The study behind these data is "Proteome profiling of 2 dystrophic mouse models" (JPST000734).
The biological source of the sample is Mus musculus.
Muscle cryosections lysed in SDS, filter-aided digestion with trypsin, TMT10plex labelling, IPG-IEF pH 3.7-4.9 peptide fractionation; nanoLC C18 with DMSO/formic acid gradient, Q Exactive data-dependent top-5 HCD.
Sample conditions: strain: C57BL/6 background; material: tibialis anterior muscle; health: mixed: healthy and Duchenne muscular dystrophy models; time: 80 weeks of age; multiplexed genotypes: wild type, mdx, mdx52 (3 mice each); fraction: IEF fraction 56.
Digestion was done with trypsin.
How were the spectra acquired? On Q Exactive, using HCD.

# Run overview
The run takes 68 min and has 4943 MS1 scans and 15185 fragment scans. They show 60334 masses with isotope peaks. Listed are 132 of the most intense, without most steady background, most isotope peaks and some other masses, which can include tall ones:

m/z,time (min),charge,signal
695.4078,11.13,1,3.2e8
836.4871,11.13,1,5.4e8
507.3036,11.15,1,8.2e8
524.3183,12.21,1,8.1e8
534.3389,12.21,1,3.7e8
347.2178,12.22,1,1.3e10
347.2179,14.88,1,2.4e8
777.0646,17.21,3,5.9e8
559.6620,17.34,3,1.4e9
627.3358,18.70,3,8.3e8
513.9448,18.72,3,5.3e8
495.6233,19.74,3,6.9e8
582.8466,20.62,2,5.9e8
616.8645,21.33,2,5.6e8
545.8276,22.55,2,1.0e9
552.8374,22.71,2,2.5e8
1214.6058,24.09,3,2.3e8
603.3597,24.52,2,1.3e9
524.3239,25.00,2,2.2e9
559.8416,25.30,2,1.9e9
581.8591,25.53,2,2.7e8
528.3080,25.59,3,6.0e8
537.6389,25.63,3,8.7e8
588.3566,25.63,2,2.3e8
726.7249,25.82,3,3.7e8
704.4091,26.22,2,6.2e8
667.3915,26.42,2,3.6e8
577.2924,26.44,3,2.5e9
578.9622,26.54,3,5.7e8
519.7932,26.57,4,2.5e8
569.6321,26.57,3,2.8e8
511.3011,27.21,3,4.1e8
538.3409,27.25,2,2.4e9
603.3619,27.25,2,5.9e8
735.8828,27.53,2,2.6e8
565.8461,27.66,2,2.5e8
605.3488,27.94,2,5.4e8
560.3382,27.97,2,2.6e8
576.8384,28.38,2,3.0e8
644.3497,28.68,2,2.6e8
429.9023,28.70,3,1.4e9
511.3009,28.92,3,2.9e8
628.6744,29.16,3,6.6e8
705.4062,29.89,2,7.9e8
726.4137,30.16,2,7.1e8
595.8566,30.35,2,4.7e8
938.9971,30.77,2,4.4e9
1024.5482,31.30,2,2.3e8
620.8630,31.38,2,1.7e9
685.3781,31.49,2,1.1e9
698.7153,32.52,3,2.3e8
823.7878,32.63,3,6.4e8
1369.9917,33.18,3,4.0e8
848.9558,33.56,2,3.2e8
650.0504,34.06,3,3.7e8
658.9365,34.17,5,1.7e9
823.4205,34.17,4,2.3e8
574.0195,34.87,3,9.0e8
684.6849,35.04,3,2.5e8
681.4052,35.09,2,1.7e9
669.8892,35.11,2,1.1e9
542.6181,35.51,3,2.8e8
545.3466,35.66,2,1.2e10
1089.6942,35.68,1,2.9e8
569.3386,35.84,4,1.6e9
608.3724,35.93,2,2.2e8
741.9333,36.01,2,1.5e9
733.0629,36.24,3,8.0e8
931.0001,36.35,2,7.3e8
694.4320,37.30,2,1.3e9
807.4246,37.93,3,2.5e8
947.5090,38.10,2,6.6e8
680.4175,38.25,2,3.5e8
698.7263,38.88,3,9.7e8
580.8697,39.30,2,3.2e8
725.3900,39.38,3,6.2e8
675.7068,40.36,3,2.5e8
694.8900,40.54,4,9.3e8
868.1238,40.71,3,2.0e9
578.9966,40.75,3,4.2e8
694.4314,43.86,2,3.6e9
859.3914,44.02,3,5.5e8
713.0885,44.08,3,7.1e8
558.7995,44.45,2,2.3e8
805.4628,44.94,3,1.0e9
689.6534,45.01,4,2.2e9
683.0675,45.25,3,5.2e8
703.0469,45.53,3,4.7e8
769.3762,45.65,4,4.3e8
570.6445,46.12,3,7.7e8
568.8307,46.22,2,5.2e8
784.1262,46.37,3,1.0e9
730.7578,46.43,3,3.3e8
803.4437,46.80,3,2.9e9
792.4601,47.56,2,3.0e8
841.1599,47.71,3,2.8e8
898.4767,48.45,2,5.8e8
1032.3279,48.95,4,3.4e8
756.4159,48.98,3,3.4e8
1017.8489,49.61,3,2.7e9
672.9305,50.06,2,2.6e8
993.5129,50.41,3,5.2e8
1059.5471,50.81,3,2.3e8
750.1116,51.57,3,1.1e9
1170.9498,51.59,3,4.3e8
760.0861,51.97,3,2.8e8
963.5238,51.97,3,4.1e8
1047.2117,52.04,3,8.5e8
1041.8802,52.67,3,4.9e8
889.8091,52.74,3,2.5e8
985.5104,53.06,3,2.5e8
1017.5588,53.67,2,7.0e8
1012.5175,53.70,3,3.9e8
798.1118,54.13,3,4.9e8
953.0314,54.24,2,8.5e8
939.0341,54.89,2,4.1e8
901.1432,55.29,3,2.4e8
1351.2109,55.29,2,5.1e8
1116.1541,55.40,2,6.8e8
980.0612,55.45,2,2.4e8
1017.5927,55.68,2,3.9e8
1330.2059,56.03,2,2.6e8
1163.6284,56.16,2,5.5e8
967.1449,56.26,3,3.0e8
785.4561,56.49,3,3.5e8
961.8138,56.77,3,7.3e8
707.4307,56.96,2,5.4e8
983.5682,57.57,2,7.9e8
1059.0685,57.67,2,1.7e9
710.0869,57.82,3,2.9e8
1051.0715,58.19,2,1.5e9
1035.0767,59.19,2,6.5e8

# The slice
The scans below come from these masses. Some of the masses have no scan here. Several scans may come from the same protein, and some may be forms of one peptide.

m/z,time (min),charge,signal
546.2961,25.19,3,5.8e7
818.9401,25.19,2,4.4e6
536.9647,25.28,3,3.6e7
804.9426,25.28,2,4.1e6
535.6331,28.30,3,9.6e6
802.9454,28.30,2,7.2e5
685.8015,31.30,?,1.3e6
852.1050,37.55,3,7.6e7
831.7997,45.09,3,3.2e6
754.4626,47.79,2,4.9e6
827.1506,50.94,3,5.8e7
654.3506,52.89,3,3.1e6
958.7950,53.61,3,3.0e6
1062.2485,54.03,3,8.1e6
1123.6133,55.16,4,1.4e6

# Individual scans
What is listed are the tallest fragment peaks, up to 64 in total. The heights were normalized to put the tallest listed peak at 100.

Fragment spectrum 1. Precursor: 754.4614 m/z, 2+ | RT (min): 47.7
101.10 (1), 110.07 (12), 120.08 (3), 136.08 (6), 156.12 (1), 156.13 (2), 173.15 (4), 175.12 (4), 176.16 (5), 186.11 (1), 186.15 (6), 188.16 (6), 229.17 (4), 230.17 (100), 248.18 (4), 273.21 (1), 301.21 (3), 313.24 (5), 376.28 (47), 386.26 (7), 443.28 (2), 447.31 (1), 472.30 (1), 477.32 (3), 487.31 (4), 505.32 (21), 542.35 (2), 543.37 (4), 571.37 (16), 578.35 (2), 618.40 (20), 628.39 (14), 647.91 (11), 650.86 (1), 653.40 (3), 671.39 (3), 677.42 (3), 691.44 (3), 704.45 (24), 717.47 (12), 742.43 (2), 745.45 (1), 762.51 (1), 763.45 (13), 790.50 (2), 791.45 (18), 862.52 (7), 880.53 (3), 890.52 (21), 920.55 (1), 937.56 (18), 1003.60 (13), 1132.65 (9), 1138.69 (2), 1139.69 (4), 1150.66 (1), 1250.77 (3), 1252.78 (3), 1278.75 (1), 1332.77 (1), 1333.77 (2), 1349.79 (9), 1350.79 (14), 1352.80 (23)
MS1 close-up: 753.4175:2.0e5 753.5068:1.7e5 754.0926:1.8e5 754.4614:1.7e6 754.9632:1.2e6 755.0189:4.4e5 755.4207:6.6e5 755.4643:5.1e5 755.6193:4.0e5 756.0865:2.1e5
Sequence: (+229.16)-IK(+100.02)GYVIEK(+229.16)
ID confidence: probable, 90%
Protein: Titin (Ttn, A2ASS6)
Explained peaks: 136.08 -> imm. Y | 230.17 -> intact tag | 376.28 -> y1 | 487.31 -> y2-H2O | 505.32 -> y2 | 543.37 -> a2 | 571.37 -> b2 | 618.40 -> y3 | 628.39 -> b3 | 717.47 -> y4 | 745.45 -> prec-H2O^2+ | 763.45 -> a4 | 791.45 -> b4 | 862.52 -> y5-H2O | 880.53 -> y5 | 890.52 -> b5 | 937.56 -> y6 | 1003.60 -> b6 | 1132.65 -> b7

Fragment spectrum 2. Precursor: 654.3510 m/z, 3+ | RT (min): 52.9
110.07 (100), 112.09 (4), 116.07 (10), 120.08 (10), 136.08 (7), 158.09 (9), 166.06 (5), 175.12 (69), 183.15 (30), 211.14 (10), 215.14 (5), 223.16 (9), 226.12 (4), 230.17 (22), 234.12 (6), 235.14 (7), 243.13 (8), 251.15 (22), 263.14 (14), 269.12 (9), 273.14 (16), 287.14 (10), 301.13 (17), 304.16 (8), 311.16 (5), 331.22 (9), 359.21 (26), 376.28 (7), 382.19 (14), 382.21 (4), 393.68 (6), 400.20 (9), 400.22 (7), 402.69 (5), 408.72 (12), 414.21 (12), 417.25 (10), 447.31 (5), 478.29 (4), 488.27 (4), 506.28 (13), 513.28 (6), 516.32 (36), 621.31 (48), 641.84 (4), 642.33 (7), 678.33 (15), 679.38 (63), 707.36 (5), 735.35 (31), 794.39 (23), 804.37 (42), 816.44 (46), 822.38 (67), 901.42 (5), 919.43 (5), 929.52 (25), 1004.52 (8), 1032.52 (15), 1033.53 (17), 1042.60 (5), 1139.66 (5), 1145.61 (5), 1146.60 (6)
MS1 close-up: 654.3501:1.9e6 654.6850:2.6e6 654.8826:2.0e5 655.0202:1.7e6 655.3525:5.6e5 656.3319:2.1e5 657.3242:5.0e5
Sequence: (+229.16)-EFDGGSPILHYVLER
ID confidence: secure, 99%
Protein: Titin (Ttn, A2ASS6)
Explained peaks: 110.07 -> imm. H | 112.09 -> imm. R-NH3 | 120.08 -> imm. F | 136.08 -> imm. Y | 158.09 -> y1-NH3 | 175.12 -> y1 | 183.15 -> int(PI-CO) | 211.14 -> int(PI) | 215.14 -> int(LE-CO) | 223.16 -> int(LH-CO) | 230.17 -> intact tag | 235.14 -> int(YV-CO) | 243.13 -> int(LE) | 251.15 -> int(LH) | 263.14 -> int(YV) | 273.14 -> int(HY-CO) | 287.14 -> y2-NH3 | 301.13 -> int(HY) | 304.16 -> y2 | 331.22 -> a1 | 359.21 -> b1 | 400.20 -> int(HYV) | 400.22 -> y3-NH3 | 408.72 -> y6^2+ | 414.21 -> int(LHY) | 417.25 -> y3 | 478.29 -> a2 | 488.27 -> b2-H2O | 506.28 -> b2 | 513.28 -> int(LHYV) | 516.32 -> y4 | 621.31 -> b3 | 641.84 -> b10^2+ | 678.33 -> b4 | 679.38 -> y5 | 707.36 -> a5 | 735.35 -> b5 | 794.39 -> a6 | 804.37 -> b6-H2O | 816.44 -> y6 | 822.38 -> b6 | 901.42 -> b7-H2O | 919.43 -> b7 | 929.52 -> y7 | 1004.52 -> a8 | 1032.52 -> b8 | 1033.53 -> b8 isotope | 1042.60 -> y8 | 1139.66 -> y9 | 1145.61 -> b9 | 1146.60 -> b9 isotope

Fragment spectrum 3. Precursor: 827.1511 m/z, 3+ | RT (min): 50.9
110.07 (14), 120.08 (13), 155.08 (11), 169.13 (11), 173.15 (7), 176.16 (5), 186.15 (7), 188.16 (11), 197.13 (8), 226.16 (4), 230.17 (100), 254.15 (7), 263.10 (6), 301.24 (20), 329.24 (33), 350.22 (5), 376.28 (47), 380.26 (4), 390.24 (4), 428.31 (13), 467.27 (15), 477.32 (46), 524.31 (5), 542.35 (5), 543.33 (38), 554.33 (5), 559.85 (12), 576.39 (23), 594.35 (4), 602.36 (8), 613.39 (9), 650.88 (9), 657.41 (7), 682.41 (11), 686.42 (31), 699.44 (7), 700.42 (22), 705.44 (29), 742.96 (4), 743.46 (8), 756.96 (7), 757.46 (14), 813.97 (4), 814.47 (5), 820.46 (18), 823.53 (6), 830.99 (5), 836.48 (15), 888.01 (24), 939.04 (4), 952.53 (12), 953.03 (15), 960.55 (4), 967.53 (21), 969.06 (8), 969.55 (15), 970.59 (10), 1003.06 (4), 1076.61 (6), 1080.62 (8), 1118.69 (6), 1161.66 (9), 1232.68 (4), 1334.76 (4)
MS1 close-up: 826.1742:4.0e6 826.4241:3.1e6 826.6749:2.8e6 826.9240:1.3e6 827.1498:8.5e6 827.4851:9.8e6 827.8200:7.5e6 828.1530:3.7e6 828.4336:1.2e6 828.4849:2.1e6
Sequence: (+229.16)-VVDRPGPPVGPVIFDEVTK(+229.16)
ID confidence: secure, 99%
Protein: Titin (Ttn, A2ASS6)
Explained peaks: 120.08 -> imm. F | 155.08 -> int(PG) | 169.13 -> int(PV-CO) | 197.13 -> int(PV) | 230.17 -> intact tag | 254.15 -> int(PVG) | 263.10 -> int(FD) | 301.24 -> a1 | 329.24 -> b1 | 350.22 -> b4^2+ | 376.28 -> y1 | 390.24 -> b5-NH3^2+ | 428.31 -> b2 | 467.27 -> b7-NH3^2+ | 477.32 -> y2 | 524.31 -> b8^2+ | 543.33 -> b3 | 576.39 -> y3 | 602.36 -> b10^2+ | 650.88 -> b11^2+ | 682.41 -> b4-NH3 | 699.44 -> b4 | 700.42 -> b12^2+ | 705.44 -> y4 | 756.96 -> b13^2+ | 813.97 -> y13^2+ | 814.47 -> y13^2+ isotope | 820.46 -> y5 | 836.48 -> b6-NH3 | 888.01 -> b15^2+ | 952.53 -> b16^2+ | 953.03 -> b16^2+ isotope | 960.55 -> y16-NH3^2+ | 967.53 -> y6 | 969.06 -> y16^2+ | 969.55 -> y16^2+ isotope | 1080.62 -> y7

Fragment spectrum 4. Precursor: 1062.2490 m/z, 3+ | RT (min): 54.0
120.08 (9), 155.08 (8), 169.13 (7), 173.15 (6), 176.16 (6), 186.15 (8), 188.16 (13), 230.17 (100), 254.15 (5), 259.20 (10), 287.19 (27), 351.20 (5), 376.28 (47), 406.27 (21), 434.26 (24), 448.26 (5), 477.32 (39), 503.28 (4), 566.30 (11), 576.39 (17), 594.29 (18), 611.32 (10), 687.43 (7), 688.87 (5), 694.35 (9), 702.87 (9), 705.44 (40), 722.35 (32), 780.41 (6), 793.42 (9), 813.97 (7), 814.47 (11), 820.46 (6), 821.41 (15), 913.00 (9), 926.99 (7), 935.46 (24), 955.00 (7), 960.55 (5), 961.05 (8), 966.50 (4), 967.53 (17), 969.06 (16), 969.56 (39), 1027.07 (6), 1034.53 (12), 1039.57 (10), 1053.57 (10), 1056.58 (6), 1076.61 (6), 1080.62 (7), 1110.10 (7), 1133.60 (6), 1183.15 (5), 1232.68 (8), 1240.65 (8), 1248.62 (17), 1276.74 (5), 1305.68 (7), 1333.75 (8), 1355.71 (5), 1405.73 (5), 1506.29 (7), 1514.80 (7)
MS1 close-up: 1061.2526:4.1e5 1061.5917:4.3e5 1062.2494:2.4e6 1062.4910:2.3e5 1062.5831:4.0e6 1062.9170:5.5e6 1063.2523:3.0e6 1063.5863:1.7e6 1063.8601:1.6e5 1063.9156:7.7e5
Compared with scan 3, the neutral mass is about 705.29 Da heavier. Shared peaks include that scan's y2, y3, y4, y5, y6, y7, y13^2+ and y16^2+. Shifted by that mass, divided by the ion's charge: scan 3's b1 to 1034.53 (b7 here), b2 to 1133.60 (b8 here), b3 to 1248.62 (b9 here), b4^2+ to 702.87 (b10^2+ here), b10^2+ to 955.00 (b16^2+ here).
Sequence: (+229.16)-GFC(+57.02)QVNVVDRPGPPVGPVIFDEVTK(+229.16)
ID confidence: secure, 99%
Protein: Titin (Ttn, A2ASS6)
Explained peaks: 120.08 -> imm. F | 155.08 -> int(PG) | 230.17 -> intact tag | 254.15 -> int(PVG) | 259.20 -> a1 | 287.19 -> b1 | 351.20 -> int(GPPV) | 376.28 -> y1 | 406.27 -> a2 | 434.26 -> b2 | 448.26 -> int(PGPPV) | 477.32 -> y2 | 566.30 -> a3 | 576.39 -> y3 | 594.29 -> b3 | 687.43 -> y4-H2O | 694.35 -> b10-NH3^2+ | 702.87 -> b10^2+ | 705.44 -> y4 | 722.35 -> b4 | 793.42 -> a5 | 813.97 -> y13^2+ | 814.47 -> y13^2+ isotope | 820.46 -> y5 | 821.41 -> b5 | 935.46 -> b6 | 955.00 -> b16^2+ | 960.55 -> y16-NH3^2+ | 961.05 -> y16-NH3^2+ isotope | 967.53 -> y6 | 969.06 -> y16^2+ | 1034.53 -> b7 | 1056.58 -> prec-NH3^3+ | 1080.62 -> y7 | 1133.60 -> b8 | 1240.65 -> b21^2+ | 1248.62 -> b9 | 1276.74 -> y9 | 1333.75 -> y10

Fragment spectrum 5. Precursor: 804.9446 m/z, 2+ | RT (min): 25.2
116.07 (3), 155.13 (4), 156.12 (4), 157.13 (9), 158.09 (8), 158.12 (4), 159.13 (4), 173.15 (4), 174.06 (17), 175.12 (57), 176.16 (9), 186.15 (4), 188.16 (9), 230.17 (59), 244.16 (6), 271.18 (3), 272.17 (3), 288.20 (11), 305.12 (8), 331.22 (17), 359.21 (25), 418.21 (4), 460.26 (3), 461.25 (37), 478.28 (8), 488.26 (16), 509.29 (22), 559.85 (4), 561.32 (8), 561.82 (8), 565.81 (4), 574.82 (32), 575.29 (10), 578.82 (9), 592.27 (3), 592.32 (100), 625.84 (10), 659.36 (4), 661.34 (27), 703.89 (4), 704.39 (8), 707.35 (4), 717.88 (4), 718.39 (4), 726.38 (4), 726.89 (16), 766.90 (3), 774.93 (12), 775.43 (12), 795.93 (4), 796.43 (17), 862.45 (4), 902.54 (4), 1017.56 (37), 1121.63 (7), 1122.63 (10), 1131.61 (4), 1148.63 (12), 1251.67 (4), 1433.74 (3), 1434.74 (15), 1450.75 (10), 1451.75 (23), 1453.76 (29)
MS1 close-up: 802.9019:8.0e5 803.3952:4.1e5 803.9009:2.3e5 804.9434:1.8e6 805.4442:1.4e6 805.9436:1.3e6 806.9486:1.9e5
Sequence: (+229.16)-EEGK(+229.16)DNW(+3.99)IR
ID confidence: probable, 90%
Protein: Titin (Ttn, A2ASS6)
Explained peaks: 158.09 -> y1-NH3 | 175.12 -> y1 | 230.17 -> intact tag | 271.18 -> y2-NH3 | 288.20 -> y2 | 305.12 -> int(NW(+3.99)) | 331.22 -> a1 | 359.21 -> b1 | 418.21 -> int(NW(+3.99)I) | 460.26 -> a2 | 461.25 -> y3-NH3 | 478.28 -> y3 | 488.26 -> b2 | 509.29 -> b5^2+ | 561.32 -> y7^2+ | 561.82 -> y7^2+ isotope | 575.29 -> y4-NH3 | 592.32 -> y4 | 625.84 -> y8^2+ | 659.36 -> int(EGK(+229.16)D) | 661.34 -> b7^2+ | 707.35 -> y5 | 795.93 -> prec-H2O^2+ | 796.43 -> prec-NH3^2+ | 902.54 -> b4 | 1017.56 -> b5 | 1121.63 -> y7 | 1122.63 -> y7 isotope | 1131.61 -> b6

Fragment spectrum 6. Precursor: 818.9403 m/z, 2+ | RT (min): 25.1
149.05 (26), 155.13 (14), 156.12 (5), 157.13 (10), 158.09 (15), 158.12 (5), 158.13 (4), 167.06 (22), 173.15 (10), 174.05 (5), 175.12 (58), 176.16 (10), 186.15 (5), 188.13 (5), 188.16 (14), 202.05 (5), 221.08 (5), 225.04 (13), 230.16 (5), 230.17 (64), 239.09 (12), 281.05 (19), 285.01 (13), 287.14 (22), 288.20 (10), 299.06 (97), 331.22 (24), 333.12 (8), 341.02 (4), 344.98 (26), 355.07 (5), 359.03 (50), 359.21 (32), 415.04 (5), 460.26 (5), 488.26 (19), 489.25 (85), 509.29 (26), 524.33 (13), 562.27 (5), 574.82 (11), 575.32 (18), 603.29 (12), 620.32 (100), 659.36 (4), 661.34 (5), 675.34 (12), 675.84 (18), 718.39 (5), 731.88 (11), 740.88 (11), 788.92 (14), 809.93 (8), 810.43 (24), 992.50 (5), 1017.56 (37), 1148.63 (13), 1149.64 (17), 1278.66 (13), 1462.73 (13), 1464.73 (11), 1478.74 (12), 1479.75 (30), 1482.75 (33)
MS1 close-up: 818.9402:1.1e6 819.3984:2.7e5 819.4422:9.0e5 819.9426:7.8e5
Compared with scan 5, the neutral mass is about 27.99 Da heavier. Recurring here: that scan's b1, b2, b5, b5^2+, y1 and y2. Moved by the same mass, divided by the ion's charge: scan 5's b7^2+ to 675.34, y4 to 620.32, y7 to 1149.64, y7^2+ to 575.32.
Sequence: (+229.16)-EEGK(+229.16)DNW(+31.99)IR
ID confidence: probable, 90%
Protein: Titin (Ttn, A2ASS6)
Explained peaks: 158.09 -> y1-NH3 | 175.12 -> y1 | 230.17 -> intact tag | 288.20 -> y2 | 331.22 -> a1 | 333.12 -> int(NW(+31.99)) | 359.21 -> b1 | 460.26 -> a2 | 488.26 -> b2 | 489.25 -> y3-NH3 | 509.29 -> b5^2+ | 575.32 -> y7^2+ | 603.29 -> y4-NH3 | 620.32 -> y4 | 659.36 -> int(EGK(+229.16)D) | 675.34 -> b7^2+ | 675.84 -> b7^2+ isotope | 731.88 -> b8^2+ | 809.93 -> prec-H2O^2+ | 810.43 -> prec-NH3^2+ | 1017.56 -> b5 | 1149.64 -> y7 | 1278.66 -> y8

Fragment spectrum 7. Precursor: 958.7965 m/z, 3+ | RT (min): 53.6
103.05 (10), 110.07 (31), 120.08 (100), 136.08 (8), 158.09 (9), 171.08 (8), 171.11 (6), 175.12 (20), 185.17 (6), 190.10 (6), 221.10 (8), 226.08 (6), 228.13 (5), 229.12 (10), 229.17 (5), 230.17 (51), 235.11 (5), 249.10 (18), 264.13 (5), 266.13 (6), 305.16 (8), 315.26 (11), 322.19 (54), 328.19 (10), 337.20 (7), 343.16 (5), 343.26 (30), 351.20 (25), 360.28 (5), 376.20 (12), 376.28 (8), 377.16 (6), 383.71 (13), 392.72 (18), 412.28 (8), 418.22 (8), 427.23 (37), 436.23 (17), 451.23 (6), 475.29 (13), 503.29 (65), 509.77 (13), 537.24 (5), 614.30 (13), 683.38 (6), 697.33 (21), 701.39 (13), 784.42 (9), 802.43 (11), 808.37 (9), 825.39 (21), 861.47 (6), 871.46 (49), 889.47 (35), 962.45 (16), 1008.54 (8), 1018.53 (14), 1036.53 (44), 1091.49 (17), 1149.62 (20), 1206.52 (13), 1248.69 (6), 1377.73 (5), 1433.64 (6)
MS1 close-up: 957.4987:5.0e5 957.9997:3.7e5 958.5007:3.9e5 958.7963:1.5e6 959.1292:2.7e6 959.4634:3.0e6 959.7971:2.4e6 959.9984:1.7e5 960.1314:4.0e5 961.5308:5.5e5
Sequence: (+229.16)-LC(+57.02)PTTSFLVENLDEHQM(+15.99)YEFR
ID confidence: secure, 99%
Protein: Titin (Ttn, A2ASS6)
Explained peaks: 110.07 -> imm. H | 120.08 -> imm. F | 136.08 -> imm. Y | 158.09 -> y1-NH3 | 175.12 -> y1 | 228.13 -> int(NL) | 229.12 -> int(VE) | 230.17 -> intact tag | 235.11 -> int(SF) | 266.13 -> int(HQ) | 305.16 -> y2-NH3 | 315.26 -> a1 | 322.19 -> y2 | 343.16 -> int(VEN) | 343.26 -> b1 | 451.23 -> y3 | 475.29 -> a2 | 503.29 -> b2 | 614.30 -> y4 | 683.38 -> b4-H2O | 697.33 -> y5-CH4SO | 701.39 -> b4 | 784.42 -> b5-H2O | 802.43 -> b5 | 825.39 -> y6-CH4SO | 861.47 -> a6 | 871.46 -> b6-H2O | 889.47 -> b6 | 962.45 -> y7-CH4SO | 1008.54 -> a7 | 1018.53 -> b7-H2O | 1036.53 -> b7 | 1091.49 -> y8-CH4SO | 1149.62 -> b8 | 1206.52 -> y9-CH4SO | 1248.69 -> b9 | 1377.73 -> b10 | 1433.64 -> y11-CH4SO

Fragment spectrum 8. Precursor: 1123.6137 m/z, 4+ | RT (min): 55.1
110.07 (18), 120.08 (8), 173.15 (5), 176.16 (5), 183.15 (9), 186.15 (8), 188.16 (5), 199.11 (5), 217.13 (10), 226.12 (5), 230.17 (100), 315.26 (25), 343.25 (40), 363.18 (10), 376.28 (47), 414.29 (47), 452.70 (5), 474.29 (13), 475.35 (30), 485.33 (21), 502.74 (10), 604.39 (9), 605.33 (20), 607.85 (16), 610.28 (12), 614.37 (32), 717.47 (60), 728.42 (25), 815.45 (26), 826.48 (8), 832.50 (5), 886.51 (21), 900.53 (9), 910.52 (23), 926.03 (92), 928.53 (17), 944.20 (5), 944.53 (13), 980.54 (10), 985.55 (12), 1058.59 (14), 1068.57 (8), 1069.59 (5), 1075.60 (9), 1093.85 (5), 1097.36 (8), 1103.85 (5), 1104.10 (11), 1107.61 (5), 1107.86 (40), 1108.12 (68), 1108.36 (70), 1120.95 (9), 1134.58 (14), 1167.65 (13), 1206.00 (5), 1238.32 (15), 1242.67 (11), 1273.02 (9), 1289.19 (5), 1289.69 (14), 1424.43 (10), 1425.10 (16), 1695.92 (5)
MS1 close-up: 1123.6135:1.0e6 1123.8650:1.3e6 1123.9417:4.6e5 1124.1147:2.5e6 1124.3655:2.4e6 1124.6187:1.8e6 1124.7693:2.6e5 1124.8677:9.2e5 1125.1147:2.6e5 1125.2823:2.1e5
Sequence: (+229.16)-IAAENSIGM(+15.99)GPFVETPNALVIRDPITVPERPEDLEVK(+229.16)
ID confidence: secure, 99%
Protein: Titin (Ttn, A2ASS6)
Explained peaks: 120.08 -> imm. F | 199.11 -> int(TP) | 230.17 -> intact tag | 315.26 -> a1 | 343.25 -> b1 | 376.28 -> y1 | 414.29 -> b2 | 475.35 -> y2 | 485.33 -> b3 | 604.39 -> y3 | 607.85 -> y8^2+ | 614.37 -> b4 | 717.47 -> y4 | 728.42 -> b5 | 815.45 -> b6 | 832.50 -> y5 | 900.53 -> a7 | 910.52 -> y22^3+ | 926.03 -> y14^2+ | 928.53 -> b7 | 944.20 -> y23^3+ | 944.53 -> y23^3+ isotope | 985.55 -> b8 | 1058.59 -> y7 | 1107.61 -> prec-CH4SO^4+

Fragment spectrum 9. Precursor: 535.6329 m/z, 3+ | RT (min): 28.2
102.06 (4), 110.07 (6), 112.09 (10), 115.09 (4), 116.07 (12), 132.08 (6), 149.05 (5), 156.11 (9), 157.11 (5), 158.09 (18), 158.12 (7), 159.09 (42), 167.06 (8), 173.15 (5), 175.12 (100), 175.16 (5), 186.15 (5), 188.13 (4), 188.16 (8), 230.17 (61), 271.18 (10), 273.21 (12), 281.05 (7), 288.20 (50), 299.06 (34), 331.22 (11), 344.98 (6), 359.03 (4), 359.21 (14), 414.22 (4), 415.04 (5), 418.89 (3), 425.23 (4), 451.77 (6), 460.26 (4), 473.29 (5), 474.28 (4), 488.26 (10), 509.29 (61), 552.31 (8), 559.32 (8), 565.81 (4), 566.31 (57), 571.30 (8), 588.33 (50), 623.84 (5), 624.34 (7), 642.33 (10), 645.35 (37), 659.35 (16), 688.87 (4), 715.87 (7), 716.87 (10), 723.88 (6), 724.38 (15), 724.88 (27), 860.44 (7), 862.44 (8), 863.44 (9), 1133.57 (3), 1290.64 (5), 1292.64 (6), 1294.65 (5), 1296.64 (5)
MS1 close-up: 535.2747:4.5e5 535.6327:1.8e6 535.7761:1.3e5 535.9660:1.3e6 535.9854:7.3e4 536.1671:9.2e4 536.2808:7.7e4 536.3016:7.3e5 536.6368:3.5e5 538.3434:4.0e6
Relative to scan 5, the neutral mass is about 4.00 Da lighter. Recurring here: scan 5's b1, b2, b5^2+, y1 and y2. Moved by the same mass, divided by the ion's charge: scan 5's b7^2+ to 659.35, y3 to 474.28, y4 to 588.33, y7^2+ to 559.32, y8^2+ to 623.84.
Sequence: (+229.16)-EEGK(+229.16)DNWIR
ID confidence: secure, 99%
Protein: Titin (Ttn, A2ASS6)
Explained peaks: 102.06 -> imm. E | 112.09 -> imm. R-NH3 | 157.11 -> y1-H2O | 158.09 -> y1-NH3 | 159.09 -> imm. W | 175.12 -> y1 | 230.17 -> intact tag | 271.18 -> y2-NH3 | 288.20 -> y2 | 331.22 -> a1 | 359.21 -> b1 | 414.22 -> int(NWI) | 451.77 -> b4^2+ | 460.26 -> a2 | 473.29 -> int(K(+229.16)D) | 474.28 -> y3 | 488.26 -> b2 | 509.29 -> b5^2+ | 559.32 -> y7^2+ | 566.31 -> b6^2+ | 571.30 -> y4-NH3 | 588.33 -> y4 | 623.84 -> y8^2+ | 624.34 -> y8^2+ isotope | 659.35 -> b7^2+

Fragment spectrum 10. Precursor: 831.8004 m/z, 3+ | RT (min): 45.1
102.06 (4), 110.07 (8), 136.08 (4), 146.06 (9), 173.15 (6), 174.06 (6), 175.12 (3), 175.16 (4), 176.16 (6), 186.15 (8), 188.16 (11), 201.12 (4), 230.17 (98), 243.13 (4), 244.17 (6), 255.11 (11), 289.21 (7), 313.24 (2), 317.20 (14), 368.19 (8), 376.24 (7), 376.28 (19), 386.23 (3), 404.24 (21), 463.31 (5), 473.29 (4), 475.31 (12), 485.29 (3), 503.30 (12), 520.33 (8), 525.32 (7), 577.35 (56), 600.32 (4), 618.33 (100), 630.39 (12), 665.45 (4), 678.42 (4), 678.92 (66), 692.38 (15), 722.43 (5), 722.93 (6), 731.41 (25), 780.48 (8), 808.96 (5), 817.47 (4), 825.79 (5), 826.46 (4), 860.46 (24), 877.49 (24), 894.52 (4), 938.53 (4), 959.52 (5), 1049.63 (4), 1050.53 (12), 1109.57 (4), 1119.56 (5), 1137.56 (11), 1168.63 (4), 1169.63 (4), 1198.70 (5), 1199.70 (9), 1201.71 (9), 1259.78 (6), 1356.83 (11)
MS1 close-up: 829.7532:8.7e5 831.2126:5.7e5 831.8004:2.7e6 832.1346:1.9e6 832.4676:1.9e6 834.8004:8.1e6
Sequence: (+229.16)-SSVDLEW(+3.99)SPPLK(+229.16)DGGSK(+229.16)
ID confidence: probable, 90%
Protein: Titin (Ttn, A2ASS6)
Explained peaks: 102.06 -> imm. E | 230.17 -> intact tag | 243.13 -> int(LE) | 289.21 -> a1 | 317.20 -> b1 | 376.24 -> a2 | 376.28 -> y1 | 386.23 -> b2-H2O | 404.24 -> b2 | 463.31 -> y2 | 473.29 -> int(K(+229.16)D) | 475.31 -> a3 | 485.29 -> b3-H2O | 503.30 -> b3 | 520.33 -> y3 | 525.32 -> y6^2+ | 577.35 -> y4 | 600.32 -> b4-H2O | 618.33 -> b4 | 630.39 -> y8^2+ | 665.45 -> int(PPLK(+229.16)) | 678.92 -> y9^2+ | 692.38 -> y5 | 722.43 -> y10^2+ | 722.93 -> y10^2+ isotope | 731.41 -> b5 | 780.48 -> int(PPLK(+229.16)D) | 808.96 -> y11-NH3^2+ | 817.47 -> y11^2+ | 825.79 -> prec-H2O^3+ | 860.46 -> b6 | 938.53 -> y13^2+ | 1049.63 -> y6 | 1050.53 -> b7 | 1109.57 -> a8 | 1119.56 -> b8-H2O | 1137.56 -> b8 | 1259.78 -> y8 | 1356.83 -> y9

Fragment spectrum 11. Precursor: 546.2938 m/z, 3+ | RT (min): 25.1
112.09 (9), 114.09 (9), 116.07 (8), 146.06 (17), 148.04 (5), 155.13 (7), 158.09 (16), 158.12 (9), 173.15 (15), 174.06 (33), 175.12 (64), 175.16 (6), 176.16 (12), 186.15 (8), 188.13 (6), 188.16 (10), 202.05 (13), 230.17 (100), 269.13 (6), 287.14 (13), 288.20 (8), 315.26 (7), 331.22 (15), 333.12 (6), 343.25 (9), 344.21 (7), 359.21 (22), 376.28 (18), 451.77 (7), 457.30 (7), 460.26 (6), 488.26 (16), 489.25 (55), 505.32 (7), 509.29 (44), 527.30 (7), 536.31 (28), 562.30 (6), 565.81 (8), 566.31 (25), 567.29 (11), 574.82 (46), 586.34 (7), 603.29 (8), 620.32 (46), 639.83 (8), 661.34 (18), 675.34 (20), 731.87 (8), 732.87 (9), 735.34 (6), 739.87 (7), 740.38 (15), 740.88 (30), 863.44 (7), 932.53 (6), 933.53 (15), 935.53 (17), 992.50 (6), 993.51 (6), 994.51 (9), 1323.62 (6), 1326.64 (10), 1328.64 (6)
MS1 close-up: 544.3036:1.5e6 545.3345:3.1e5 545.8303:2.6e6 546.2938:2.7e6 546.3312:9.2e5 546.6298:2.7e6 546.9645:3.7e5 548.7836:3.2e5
The same neutral mass as scan 6, in a different charge state and at about the same time. Recurring here: scan 6's b1, b2, b5^2+, b7^2+, y1, y2 and y4.
Sequence: (+229.16)-EEGK(+229.16)DNW(+31.99)IR
ID confidence: probable, 90%
Protein: Titin (Ttn, A2ASS6)
Explained peaks: 112.09 -> imm. R-NH3 | 158.09 -> y1-NH3 | 175.12 -> y1 | 230.17 -> intact tag | 288.20 -> y2 | 331.22 -> a1 | 359.21 -> b1 | 451.77 -> b4^2+ | 460.26 -> a2 | 488.26 -> b2 | 489.25 -> y3-NH3 | 509.29 -> b5^2+ | 566.31 -> b6^2+ | 603.29 -> y4-NH3 | 620.32 -> y4 | 639.83 -> y8^2+ | 675.34 -> b7^2+ | 735.34 -> y5

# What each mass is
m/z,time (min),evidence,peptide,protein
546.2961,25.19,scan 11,(+229.16)-EEGK(+229.16)DNW(+31.99)IR,Ttn
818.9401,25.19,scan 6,(+229.16)-EEGK(+229.16)DNW(+31.99)IR,Ttn
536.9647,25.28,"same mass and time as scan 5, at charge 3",(+229.16)-EEGK(+229.16)DNW(+3.99)IR,Ttn
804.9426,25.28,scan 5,(+229.16)-EEGK(+229.16)DNW(+3.99)IR,Ttn
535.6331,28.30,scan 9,(+229.16)-EEGK(+229.16)DNWIR,Ttn
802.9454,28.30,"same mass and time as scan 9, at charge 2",(+229.16)-EEGK(+229.16)DNWIR,Ttn
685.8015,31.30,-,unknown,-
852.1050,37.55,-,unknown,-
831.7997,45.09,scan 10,(+229.16)-SSVDLEW(+3.99)SPPLK(+229.16)DGGSK(+229.16),Ttn
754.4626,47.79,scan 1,(+229.16)-IK(+100.02)GYVIEK(+229.16),Ttn
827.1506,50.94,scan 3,(+229.16)-VVDRPGPPVGPVIFDEVTK(+229.16),Ttn
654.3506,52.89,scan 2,(+229.16)-EFDGGSPILHYVLER,Ttn
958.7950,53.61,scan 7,(+229.16)-LC(+57.02)PTTSFLVENLDEHQM(+15.99)YEFR,Ttn
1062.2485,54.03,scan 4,(+229.16)-GFC(+57.02)QVNVVDRPGPPVGPVIFDEVTK(+229.16),Ttn
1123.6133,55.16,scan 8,(+229.16)-IAAENSIGM(+15.99)GPFVETPNALVIRDPITVPERPEDLEVK(+229.16),Ttn

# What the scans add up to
- Scans 1, 2, 3, 4, 5, 6, 7, 8, 9, 10 and 11: 8 peptides of Titin (Ttn, A2ASS6). These scans cover residues 15121-15129, 16293-16307, 17137-17157, 17732-17739, 18224-18240, 18479-18515 and 18691-18715 of its 35213 residues.